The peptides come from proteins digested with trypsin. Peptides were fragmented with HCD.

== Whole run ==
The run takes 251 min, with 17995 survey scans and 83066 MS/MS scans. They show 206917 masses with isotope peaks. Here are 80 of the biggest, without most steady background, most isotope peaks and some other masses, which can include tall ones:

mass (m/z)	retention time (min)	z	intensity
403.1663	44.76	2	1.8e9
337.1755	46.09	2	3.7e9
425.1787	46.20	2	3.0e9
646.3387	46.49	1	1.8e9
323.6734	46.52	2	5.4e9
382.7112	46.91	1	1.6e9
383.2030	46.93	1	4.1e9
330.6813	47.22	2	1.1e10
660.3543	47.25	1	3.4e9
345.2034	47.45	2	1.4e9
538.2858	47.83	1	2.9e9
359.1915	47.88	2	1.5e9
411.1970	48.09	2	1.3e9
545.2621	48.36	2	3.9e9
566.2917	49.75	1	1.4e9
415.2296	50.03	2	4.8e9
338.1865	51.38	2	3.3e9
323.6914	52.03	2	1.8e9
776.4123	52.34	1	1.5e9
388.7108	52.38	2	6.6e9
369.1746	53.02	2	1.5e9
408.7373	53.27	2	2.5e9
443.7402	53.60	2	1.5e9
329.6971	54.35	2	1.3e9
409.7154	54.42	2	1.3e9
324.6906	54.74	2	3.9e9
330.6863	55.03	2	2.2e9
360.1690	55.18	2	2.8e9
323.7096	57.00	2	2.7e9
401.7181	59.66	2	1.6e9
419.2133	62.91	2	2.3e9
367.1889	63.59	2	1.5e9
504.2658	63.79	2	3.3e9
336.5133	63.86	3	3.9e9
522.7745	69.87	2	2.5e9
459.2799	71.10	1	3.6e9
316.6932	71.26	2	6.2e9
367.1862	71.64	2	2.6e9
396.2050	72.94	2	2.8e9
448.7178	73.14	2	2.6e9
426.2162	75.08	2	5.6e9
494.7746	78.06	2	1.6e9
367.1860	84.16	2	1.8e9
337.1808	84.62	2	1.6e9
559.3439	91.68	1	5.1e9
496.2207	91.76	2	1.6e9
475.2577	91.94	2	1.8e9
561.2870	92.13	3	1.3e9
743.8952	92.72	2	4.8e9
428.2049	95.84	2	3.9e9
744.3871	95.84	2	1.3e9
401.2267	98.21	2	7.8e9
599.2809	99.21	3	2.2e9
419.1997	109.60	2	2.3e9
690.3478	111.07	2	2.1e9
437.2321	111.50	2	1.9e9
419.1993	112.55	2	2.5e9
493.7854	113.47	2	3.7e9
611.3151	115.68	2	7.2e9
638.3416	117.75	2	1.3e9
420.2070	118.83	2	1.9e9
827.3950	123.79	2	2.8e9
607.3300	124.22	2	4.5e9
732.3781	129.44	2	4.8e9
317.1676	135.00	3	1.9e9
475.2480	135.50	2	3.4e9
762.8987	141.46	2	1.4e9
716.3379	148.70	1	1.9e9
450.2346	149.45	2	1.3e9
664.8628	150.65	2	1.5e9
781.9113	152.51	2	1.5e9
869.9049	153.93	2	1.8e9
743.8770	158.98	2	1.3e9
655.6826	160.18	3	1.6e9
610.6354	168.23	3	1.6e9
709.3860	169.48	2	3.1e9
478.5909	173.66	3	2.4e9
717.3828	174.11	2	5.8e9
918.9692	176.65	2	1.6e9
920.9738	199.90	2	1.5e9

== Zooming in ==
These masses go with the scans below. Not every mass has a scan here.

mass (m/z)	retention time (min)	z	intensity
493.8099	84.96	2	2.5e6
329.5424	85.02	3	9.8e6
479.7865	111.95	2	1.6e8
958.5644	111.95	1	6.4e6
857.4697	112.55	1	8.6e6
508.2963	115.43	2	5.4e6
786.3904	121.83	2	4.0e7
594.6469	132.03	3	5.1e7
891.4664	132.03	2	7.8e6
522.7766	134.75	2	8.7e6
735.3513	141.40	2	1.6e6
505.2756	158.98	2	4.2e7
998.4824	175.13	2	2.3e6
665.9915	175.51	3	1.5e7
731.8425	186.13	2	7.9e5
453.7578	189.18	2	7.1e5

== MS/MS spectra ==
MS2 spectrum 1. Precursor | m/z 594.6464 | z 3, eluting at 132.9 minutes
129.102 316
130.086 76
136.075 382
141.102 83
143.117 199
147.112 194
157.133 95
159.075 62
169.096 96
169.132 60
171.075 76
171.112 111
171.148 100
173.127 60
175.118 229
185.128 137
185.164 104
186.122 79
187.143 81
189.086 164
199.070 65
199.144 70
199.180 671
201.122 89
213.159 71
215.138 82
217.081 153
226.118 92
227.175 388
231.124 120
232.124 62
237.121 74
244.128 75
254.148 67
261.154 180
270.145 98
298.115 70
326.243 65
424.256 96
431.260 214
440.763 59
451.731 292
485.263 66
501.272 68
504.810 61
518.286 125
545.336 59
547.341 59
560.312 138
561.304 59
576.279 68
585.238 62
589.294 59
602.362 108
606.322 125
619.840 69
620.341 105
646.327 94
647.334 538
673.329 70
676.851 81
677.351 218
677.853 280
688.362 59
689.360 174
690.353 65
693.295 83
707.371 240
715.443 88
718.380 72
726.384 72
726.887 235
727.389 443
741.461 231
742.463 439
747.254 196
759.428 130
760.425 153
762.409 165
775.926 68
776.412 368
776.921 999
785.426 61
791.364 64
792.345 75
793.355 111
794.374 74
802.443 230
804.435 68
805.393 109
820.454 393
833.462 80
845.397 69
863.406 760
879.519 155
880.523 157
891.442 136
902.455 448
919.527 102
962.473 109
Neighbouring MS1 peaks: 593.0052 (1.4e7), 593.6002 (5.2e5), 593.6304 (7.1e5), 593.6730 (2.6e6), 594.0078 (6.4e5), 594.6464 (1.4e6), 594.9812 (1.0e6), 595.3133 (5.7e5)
Hits:
#1 ASYK[+57.0215]VTLVSESEGLNK (0.60)
#2 [+57.0215]-ASYKVTLVSESEGLNK (0.10)
#3 anything else (0.30)
The fragments leave the site open.
Explained peaks under the best match:
  129.102 y1-H2O
  130.086 y1-NH3
  136.075 immonium Y
  147.112 y1
  159.075 b2
  244.128 y2-NH3
  261.154 y2
  431.260 y4
  589.294 b5-NH3
  606.322 b5
  647.334 y6
  689.360 b6-H2O
  707.371 b6
  802.443 b7-H2O
  820.454 b7
  845.397 y8-H2O
  863.406 y8
  919.527 b8
  962.473 y9

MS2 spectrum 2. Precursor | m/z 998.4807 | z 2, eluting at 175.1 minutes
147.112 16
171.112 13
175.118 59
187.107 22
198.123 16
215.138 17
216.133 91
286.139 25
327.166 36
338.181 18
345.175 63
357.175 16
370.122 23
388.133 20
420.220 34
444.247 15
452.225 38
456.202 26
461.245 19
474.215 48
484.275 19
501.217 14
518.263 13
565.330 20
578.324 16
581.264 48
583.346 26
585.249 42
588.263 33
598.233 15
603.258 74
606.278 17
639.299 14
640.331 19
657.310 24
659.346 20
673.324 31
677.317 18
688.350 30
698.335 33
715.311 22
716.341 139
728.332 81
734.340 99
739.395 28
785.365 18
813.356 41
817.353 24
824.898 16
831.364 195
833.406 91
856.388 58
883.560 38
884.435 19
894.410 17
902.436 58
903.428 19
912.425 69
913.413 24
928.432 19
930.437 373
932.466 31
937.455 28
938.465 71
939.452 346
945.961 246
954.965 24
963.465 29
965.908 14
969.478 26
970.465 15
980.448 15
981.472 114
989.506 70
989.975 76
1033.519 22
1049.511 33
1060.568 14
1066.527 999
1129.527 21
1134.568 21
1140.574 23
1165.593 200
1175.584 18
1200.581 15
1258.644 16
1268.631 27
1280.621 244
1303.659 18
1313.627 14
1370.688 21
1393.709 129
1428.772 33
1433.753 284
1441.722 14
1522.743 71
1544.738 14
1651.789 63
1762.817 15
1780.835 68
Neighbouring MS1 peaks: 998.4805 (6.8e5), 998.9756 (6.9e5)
Hits: unknown

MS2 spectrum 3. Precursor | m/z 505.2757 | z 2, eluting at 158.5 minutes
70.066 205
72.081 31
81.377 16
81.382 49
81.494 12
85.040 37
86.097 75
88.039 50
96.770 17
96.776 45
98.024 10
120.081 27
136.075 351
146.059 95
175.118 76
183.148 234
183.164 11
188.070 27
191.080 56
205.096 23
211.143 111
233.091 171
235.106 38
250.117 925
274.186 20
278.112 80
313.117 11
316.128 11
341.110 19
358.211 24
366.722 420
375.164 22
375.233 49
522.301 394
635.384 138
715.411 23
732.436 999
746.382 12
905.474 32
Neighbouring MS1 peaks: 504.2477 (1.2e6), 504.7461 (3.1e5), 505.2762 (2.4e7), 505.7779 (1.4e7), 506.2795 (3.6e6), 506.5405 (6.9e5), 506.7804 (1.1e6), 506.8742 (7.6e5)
Hits:
#1 NYPIFTVR (0.99)
Explained peaks:
  70.066 immonium P
  72.081 immonium V
  86.097 immonium L/I
  120.081 immonium F
  136.075 immonium Y
  175.118 y1
  183.148 internal PI-CO
  211.143 internal PI
  250.117 a2
  274.186 y2
  278.112 b2
  358.211 internal PIF
  366.722 y6²⁺
  375.164 b3
  375.233 y3
  522.301 y4
  635.384 y5
  715.411 y6-NH3
  732.436 y6

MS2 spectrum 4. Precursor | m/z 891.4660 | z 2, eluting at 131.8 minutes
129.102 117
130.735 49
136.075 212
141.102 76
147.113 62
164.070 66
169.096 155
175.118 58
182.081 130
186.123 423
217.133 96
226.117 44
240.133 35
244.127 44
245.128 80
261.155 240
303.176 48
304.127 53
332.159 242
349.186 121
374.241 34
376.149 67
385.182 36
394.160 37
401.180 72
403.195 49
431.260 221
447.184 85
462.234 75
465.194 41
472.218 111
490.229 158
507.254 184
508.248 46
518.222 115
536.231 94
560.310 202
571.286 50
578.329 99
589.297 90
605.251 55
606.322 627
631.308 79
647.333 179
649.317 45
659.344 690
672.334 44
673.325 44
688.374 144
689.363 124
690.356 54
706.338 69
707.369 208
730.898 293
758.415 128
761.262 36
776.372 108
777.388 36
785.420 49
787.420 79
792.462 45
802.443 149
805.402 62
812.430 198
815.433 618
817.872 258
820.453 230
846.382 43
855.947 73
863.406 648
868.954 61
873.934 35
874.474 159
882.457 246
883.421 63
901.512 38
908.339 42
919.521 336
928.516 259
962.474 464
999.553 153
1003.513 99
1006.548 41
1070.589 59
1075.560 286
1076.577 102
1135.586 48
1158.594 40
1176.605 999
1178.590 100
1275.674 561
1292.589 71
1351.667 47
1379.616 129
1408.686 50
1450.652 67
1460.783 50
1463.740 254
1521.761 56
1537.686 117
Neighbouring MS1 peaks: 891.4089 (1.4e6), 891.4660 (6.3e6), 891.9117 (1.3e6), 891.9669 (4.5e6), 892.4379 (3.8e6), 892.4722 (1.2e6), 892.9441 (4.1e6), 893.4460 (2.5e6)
Hits:
#1 ASYK[+57.0215]VTLVSESEGLNK (0.90)
Explained peaks:
  129.102 y1-H2O
  136.075 immonium Y
  147.113 y1
  244.127 y2-NH3
  261.155 y2
  304.127 b3-H2O
  349.186 internal YK[+57.0215]
  374.241 y3
  431.260 y4
  490.229 b4-NH3
  507.254 b4
  578.329 a5
  589.297 b5-NH3
  606.322 b5
  647.333 y6
  689.363 b6-H2O
  707.369 b6
  730.898 y13²⁺
  776.372 y7
  792.462 a7
  802.443 b7-H2O
  812.430 y14²⁺
  820.453 b7
  846.382 y8-NH3
  855.947 y15²⁺
  863.406 y8
  882.457 p-H2O²⁺
  901.512 b8-H2O
  919.521 b8
  962.474 y9
  1006.548 b9
  1075.560 y10
  1135.586 b10
  1158.594 y11-H2O
  1176.605 y11
  1275.674 y12
  1351.667 b12
  1408.686 b13
  1460.783 y13
  1521.761 b14

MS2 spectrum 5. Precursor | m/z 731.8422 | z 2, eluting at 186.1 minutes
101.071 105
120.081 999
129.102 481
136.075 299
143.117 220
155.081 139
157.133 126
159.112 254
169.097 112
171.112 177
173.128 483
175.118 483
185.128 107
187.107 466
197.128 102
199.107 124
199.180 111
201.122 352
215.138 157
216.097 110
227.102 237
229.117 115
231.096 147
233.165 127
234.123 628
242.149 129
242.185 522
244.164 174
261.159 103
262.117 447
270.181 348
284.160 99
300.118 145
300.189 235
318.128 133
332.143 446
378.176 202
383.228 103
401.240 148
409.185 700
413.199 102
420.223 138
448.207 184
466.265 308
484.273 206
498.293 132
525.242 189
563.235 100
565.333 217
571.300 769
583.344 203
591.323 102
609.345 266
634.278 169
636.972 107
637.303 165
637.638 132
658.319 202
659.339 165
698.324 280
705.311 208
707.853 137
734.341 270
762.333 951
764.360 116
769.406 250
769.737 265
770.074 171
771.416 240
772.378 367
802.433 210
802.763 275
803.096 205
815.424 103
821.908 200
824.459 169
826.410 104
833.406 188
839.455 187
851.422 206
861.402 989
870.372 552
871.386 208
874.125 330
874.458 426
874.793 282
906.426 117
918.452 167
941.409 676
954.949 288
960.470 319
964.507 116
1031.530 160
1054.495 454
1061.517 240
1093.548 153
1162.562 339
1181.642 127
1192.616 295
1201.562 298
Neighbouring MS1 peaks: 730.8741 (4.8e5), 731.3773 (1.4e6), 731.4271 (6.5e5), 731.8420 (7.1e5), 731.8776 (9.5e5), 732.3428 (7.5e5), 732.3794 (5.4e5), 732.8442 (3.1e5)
Hits:
#1 NFFLAGDYTMQR (0.99)
Explained peaks:
  101.071 immonium Q
  120.081 immonium F
  136.075 immonium Y
  175.118 y1
  234.123 a2
  242.149 internal LAG
  262.117 b2
  409.185 b3
  698.324 y5
  870.372 y7
  941.409 y8
  1054.495 y9
  1201.562 y10

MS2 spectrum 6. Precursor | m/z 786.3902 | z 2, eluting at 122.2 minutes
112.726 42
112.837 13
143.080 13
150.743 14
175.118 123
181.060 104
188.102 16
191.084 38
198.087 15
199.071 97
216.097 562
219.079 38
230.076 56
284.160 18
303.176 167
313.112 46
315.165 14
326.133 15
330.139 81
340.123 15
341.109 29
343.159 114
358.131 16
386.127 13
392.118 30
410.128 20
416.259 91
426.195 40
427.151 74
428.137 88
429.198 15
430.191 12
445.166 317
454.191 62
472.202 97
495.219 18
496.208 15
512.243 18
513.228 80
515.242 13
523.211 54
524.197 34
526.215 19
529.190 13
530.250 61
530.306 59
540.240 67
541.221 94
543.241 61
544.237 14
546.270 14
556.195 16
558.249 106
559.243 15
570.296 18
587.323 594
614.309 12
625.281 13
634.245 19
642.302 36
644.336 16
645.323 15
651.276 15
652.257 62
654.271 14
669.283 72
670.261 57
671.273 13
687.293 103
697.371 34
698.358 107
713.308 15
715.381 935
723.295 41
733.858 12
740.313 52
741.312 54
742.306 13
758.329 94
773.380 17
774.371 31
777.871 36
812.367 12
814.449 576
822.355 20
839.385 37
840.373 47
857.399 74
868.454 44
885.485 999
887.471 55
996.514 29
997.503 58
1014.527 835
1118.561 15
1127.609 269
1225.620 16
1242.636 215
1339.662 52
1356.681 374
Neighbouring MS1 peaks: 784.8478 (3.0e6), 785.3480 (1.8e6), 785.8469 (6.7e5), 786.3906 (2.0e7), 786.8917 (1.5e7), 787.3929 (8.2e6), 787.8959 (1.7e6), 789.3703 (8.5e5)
Hits:
#1 SQNDLEAVQGNIQR (0.99)
Explained peaks:
  175.118 y1
  188.102 a2
  198.087 b2-H2O
  199.071 b2-NH3
  216.097 b2
  230.076 internal ND
  303.176 y2
  313.112 b3-NH3
  330.139 b3
  343.159 internal NDL
  358.131 internal QND
  416.259 y3
  427.151 b4-H2O
  428.137 b4-NH3
  429.198 internal DLEA
  445.166 b4
  472.202 internal NDLE
  530.306 y4
  540.240 b5-H2O
  541.221 b5-NH3
  558.249 b5
  570.296 y5-NH3
  587.323 y5
  669.283 b6-H2O
  670.261 b6-NH3
  687.293 b6
  698.358 y6-NH3
  715.381 y6
  740.313 b7-H2O
  758.329 b7
  777.871 p-NH3²⁺
  814.449 y7
  839.385 b8-H2O
  840.373 b8-NH3
  857.399 b8
  868.454 y8-NH3
  885.485 y8
  996.514 y9-H2O
  997.503 y9-NH3
  1014.527 y9
  1127.609 y10
  1225.620 y11-NH3
  1242.636 y11
  1339.662 y12-NH3
  1356.681 y12

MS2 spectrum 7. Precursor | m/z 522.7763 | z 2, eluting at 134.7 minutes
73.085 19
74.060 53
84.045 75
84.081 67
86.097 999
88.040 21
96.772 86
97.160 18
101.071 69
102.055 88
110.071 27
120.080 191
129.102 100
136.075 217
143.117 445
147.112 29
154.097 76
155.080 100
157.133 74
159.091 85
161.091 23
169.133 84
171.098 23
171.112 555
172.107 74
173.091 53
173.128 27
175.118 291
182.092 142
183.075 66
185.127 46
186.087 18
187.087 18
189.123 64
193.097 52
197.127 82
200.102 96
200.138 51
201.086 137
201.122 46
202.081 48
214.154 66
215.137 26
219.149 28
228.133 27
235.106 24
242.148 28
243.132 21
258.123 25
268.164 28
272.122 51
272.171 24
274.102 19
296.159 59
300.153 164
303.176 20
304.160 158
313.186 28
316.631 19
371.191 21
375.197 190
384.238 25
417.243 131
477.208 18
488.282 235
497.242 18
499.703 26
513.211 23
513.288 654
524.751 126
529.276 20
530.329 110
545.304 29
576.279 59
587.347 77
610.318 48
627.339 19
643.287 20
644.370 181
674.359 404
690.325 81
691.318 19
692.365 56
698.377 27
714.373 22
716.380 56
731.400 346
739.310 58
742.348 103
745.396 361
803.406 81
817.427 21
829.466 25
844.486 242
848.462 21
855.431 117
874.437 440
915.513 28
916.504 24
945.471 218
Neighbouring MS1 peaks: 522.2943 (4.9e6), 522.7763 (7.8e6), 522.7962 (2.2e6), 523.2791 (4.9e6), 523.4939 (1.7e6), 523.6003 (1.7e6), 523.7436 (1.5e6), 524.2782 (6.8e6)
Hits:
#1 VAEAWLAER (0.99)
Explained peaks:
  84.045 immonium E-H2O
  86.097 immonium L/I
  102.055 immonium E
  143.117 a2
  157.133 internal LA-CO
  159.091 immonium W
  171.112 b2
  173.091 internal AE-CO
  175.118 y1
  183.075 internal AE-H2O
  185.127 internal LA
  201.086 internal AE
  258.123 internal AW
  272.122 internal AEA
  300.153 b3
  304.160 y2
  371.191 b4
  375.197 y3
  488.282 y4
  674.359 y5
  745.396 y6
  874.437 y7
  945.471 y8

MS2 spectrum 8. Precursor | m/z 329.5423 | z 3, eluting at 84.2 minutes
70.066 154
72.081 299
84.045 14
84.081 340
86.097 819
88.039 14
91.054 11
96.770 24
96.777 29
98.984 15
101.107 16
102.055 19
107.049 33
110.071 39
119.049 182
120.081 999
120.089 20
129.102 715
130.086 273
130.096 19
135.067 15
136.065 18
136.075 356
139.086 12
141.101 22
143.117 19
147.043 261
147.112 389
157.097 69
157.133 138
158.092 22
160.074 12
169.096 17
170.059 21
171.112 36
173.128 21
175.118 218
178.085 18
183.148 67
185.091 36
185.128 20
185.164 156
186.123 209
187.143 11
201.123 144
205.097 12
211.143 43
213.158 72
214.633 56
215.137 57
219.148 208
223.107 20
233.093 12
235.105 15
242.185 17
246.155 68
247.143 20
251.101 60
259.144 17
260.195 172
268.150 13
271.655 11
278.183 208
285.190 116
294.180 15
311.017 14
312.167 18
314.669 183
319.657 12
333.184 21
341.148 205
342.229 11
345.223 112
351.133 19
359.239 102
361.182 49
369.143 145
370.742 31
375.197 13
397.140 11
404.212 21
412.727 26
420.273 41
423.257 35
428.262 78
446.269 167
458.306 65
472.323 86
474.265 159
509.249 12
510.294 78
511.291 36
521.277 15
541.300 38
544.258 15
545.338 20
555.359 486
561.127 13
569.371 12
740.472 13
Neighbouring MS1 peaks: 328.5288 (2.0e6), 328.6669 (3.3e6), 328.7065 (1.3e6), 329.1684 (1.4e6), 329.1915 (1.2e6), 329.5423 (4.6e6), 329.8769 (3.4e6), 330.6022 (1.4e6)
Hits:
#1 FVGKPLVAR (0.99)
Explained peaks:
  70.066 immonium P
  72.081 immonium V
  84.081 immonium K-NH3
  86.097 immonium L/I
  101.107 immonium K
  120.081 immonium F
  158.092 y1-NH3
  175.118 y1
  219.148 a2
  246.155 y2
  247.143 b2
  278.183 y5²⁺
  285.190 internal VGK
  342.229 y6²⁺
  345.223 y3
  370.742 y7²⁺
  420.273 y8²⁺
  458.306 y4
  555.359 y5
  740.472 y7

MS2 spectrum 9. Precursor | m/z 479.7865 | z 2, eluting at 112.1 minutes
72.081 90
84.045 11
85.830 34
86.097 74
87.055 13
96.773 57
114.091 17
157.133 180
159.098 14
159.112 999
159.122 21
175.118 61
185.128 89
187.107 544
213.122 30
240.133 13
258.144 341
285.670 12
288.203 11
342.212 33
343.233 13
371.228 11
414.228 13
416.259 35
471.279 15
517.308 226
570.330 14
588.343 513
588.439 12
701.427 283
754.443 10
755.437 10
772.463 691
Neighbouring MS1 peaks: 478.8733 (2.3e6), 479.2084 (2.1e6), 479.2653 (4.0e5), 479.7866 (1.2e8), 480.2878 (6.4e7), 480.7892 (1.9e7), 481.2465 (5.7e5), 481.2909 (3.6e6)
Hits:
#1 SVALATQLR (0.99)
Explained peaks:
  72.081 immonium V
  84.045 immonium Q-NH3
  86.097 immonium L/I
  157.133 internal AL-CO
  159.112 a2
  175.118 y1
  185.128 internal AL
  187.107 b2
  240.133 b3-H2O
  258.144 b3
  285.670 y5-H2O²⁺
  288.203 y2
  342.212 y6-H2O²⁺
  343.233 a4
  371.228 b4
  416.259 y3
  517.308 y4
  570.330 y5-H2O
  588.343 y5
  701.427 y6
  755.437 y7-NH3
  772.463 y7

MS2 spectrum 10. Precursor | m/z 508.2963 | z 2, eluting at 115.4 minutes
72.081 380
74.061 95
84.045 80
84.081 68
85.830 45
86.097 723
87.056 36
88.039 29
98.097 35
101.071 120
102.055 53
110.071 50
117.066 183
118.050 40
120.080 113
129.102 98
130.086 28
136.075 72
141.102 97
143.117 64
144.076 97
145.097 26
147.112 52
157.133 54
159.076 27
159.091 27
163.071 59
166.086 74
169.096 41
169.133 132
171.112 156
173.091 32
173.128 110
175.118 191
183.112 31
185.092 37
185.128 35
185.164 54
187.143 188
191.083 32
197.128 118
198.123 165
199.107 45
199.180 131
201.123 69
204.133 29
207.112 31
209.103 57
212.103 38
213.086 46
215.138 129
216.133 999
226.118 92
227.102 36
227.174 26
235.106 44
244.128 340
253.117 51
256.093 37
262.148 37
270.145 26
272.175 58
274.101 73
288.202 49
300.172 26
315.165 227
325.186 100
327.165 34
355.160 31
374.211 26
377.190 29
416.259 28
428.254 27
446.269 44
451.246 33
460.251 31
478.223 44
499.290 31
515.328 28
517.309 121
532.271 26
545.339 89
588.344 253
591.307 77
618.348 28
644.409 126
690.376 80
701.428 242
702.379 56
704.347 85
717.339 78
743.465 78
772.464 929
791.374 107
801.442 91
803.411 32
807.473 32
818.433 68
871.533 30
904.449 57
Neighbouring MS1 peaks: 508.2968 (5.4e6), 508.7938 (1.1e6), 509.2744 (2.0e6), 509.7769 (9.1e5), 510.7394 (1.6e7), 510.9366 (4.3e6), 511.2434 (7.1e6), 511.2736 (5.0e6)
Compared with scan 9, this peptide measures about 57.02 Da heavier. The peaks in common include that scan's y1, y2, y3, y4, y5, y6 and y7. Moved by the same mass: that scan's b2 to 244.128, b3 to 315.165.
Hits:
#1 [+57.0215]-SVALATQLR (0.85)
#2 anything else (0.15)
Explained peaks:
  72.081 immonium V
  74.061 immonium T
  84.045 immonium Q-NH3
  86.097 immonium L/I
  101.071 immonium Q
  117.066 a1
  143.117 internal VA-CO
  145.097 internal AT-CO
  157.133 internal AL-CO
  171.112 internal VA
  173.091 internal AT
  175.118 y1
  185.128 internal AL
  216.133 a2
  226.118 b2-H2O
  244.128 b2
  288.202 y2
  315.165 b3
  416.259 y3
  499.290 b5
  517.309 y4
  588.344 y5
  701.428 y6
  772.464 y7
  871.533 y8

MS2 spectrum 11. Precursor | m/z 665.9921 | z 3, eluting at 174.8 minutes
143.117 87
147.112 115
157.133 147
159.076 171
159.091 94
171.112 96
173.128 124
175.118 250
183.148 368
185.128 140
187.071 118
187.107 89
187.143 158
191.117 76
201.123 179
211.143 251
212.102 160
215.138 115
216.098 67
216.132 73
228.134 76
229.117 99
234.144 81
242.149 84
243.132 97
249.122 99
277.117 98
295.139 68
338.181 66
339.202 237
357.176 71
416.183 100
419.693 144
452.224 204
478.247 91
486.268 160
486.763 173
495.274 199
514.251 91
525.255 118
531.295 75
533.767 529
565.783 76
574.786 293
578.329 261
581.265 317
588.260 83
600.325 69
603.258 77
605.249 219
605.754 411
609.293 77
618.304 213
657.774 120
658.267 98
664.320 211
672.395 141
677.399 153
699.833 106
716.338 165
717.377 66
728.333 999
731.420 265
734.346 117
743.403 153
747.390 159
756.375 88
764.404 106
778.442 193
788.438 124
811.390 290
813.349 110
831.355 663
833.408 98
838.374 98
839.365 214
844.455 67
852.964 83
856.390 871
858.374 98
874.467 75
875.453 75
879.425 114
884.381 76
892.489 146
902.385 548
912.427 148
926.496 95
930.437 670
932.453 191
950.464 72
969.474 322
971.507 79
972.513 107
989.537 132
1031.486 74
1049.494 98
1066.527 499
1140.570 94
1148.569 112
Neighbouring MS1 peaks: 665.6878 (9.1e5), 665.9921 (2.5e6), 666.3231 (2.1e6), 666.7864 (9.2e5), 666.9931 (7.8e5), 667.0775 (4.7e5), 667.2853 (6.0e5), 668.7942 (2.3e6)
Hits:
#1 SKED[+14.0157]ELDVPLQFENYR (0.50)
#2 SKE[+14.0157]DELDVPLQFENYR (0.20)
#3 SKEDE[+14.0157]LDVPLQFENYR (0.20)
The fragments leave the site open.
Explained peaks under the best match:
  175.118 y1
  216.132 b2
  338.181 y2
  339.202 internal PLQ
  419.693 y6-H2O²⁺
  452.224 y3
  486.268 internal PLQF
  514.251 b9²⁺
  525.255 y8-NH3²⁺
  533.767 y8²⁺
  574.786 y9-NH3²⁺
  581.265 y4
  603.258 b5
  699.833 b12-NH3²⁺
  716.338 b6
  728.333 y5
  838.374 y6-H2O
  839.365 y6-NH3
  856.390 y6
  912.427 b8-H2O
  930.437 b8
  969.474 y7
  1049.494 y8-NH3
  1066.527 y8
  1140.570 b10
  1148.569 y9-NH3

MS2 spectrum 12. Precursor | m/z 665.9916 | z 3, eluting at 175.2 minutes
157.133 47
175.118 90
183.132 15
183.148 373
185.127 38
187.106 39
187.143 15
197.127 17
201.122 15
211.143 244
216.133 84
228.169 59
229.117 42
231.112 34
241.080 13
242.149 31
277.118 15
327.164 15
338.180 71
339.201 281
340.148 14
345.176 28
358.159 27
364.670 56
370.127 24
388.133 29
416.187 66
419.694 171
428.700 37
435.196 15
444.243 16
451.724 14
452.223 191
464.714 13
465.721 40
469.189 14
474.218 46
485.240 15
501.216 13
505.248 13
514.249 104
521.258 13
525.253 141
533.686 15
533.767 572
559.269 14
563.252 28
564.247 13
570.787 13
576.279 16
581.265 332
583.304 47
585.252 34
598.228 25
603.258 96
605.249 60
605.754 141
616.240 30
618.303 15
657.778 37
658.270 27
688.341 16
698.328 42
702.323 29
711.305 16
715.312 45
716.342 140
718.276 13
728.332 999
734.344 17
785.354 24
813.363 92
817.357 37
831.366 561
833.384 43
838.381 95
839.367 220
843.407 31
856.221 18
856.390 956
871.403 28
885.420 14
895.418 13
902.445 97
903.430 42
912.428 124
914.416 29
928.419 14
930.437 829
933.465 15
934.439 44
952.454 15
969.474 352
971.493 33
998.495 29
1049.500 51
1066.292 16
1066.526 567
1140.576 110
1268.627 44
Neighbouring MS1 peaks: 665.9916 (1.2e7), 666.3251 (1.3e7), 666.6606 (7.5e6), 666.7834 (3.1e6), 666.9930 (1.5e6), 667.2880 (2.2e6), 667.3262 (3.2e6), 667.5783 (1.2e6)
Hits: none found

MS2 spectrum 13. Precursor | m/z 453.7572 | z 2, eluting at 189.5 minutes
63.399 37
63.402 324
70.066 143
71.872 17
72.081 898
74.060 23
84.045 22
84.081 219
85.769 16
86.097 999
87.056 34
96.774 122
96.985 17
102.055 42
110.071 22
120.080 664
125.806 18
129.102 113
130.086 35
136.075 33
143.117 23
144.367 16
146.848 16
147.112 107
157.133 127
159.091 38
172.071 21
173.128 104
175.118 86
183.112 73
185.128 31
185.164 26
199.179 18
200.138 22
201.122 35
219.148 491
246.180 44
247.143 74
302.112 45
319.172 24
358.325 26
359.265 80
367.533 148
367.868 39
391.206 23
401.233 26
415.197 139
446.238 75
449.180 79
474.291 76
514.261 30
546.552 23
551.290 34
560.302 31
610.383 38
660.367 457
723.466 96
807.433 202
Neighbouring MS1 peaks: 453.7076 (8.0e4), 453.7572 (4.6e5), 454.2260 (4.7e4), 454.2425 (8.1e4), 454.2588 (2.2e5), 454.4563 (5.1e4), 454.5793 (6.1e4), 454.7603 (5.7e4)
Hits:
#1 VFWDLVK (0.99)
Explained peaks:
  72.081 immonium V
  84.081 immonium K-NH3
  86.097 immonium L/I
  120.080 immonium F
  129.102 y1-H2O
  130.086 y1-NH3
  147.112 y1
  159.091 immonium W
  219.148 a2
  246.180 y2
  247.143 b2
  302.112 internal WD
  359.265 y3
  415.197 internal WDL
  449.180 internal FWD
  474.291 y4
  514.261 internal WDLV
  660.367 y5
  807.433 y6

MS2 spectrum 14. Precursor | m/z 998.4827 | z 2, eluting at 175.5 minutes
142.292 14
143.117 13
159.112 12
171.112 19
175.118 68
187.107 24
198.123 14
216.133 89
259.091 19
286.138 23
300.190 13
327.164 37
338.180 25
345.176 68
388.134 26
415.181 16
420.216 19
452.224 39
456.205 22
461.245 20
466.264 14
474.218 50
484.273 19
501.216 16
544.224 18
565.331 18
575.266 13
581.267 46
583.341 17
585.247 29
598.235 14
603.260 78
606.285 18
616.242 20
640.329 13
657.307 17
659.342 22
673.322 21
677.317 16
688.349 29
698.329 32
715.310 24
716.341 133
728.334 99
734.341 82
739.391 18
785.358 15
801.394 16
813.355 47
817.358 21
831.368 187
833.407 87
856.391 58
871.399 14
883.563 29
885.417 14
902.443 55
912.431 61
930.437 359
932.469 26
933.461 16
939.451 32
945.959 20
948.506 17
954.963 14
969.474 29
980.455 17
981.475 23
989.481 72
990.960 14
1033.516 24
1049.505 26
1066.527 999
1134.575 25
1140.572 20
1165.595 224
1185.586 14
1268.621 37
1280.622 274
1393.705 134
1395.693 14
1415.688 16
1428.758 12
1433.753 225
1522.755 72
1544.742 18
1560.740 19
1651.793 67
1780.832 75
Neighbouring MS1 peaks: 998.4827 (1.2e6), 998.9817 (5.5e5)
Hits: no peptide assigned

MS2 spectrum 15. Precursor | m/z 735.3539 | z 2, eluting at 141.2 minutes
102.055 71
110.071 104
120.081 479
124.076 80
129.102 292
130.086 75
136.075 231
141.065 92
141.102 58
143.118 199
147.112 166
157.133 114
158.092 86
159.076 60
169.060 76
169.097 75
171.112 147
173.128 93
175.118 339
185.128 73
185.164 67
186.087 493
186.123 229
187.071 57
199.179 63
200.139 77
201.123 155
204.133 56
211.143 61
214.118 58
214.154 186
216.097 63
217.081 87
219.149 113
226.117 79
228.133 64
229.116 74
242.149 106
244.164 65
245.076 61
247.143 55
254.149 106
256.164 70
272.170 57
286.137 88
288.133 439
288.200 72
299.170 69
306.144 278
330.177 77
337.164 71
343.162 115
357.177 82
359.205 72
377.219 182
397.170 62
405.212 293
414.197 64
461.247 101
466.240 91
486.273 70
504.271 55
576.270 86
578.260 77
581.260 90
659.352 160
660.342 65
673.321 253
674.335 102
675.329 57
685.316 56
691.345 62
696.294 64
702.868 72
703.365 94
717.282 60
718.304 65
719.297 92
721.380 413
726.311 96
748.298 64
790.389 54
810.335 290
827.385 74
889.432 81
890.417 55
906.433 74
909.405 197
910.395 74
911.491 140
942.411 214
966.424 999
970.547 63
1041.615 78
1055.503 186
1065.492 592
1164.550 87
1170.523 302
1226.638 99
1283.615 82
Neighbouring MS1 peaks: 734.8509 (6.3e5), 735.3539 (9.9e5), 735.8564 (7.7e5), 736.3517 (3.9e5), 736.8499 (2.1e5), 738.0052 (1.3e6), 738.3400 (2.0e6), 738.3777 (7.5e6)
Hits:
#1 GTFVVGVNDDQYR (0.99)
Explained peaks:
  120.081 immonium F
  136.075 immonium Y
  141.065 b2-H2O
  158.092 y1-NH3
  159.076 b2
  175.118 y1
  256.164 internal VVG
  288.133 b3-H2O
  306.144 b3
  377.219 a4
  405.212 b4
  466.240 y3
  486.273 b5-H2O
  581.260 y4
  696.294 y5
  810.335 y6
  889.432 b9
  909.405 y7
  966.424 y8
  1065.492 y9
  1164.550 y10

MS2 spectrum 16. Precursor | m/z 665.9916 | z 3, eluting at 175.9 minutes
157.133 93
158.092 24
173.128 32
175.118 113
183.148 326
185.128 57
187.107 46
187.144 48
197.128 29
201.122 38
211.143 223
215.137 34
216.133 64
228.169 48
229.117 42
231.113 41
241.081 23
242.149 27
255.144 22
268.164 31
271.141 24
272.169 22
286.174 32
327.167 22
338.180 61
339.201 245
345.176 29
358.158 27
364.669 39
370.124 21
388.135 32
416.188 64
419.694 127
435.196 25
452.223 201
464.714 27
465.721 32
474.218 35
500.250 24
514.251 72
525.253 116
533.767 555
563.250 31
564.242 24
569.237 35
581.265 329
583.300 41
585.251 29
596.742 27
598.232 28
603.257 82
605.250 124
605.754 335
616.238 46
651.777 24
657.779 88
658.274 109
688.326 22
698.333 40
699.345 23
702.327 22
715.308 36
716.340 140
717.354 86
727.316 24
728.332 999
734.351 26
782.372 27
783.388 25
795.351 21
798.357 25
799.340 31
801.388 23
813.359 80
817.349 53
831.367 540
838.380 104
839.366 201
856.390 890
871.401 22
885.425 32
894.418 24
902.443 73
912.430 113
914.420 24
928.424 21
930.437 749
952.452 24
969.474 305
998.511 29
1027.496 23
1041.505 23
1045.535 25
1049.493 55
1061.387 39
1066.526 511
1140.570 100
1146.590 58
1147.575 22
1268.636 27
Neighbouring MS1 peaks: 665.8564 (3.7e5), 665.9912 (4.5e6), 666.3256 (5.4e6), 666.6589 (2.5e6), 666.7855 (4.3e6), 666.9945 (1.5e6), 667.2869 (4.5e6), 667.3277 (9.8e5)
Hits: unidentified

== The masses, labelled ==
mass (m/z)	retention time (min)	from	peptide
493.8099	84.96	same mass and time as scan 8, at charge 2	FVGKPLVAR
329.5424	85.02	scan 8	FVGKPLVAR
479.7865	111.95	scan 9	SVALATQLR
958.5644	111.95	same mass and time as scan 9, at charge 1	SVALATQLR
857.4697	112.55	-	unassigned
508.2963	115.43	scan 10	[+57.0215]-SVALATQLR
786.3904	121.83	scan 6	SQNDLEAVQGNIQR
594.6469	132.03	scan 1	ASYK[+57.0215]VTLVSESEGLNK (uncertain)
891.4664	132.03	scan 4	ASYK[+57.0215]VTLVSESEGLNK
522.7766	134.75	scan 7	VAEAWLAER
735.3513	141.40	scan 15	GTFVVGVNDDQYR
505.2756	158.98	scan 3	NYPIFTVR
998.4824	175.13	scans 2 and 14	unassigned
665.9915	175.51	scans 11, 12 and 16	SKED[+14.0157]ELDVPLQFENYR (site uncertain)
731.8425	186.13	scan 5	NFFLAGDYTMQR
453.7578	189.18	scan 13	VFWDLVK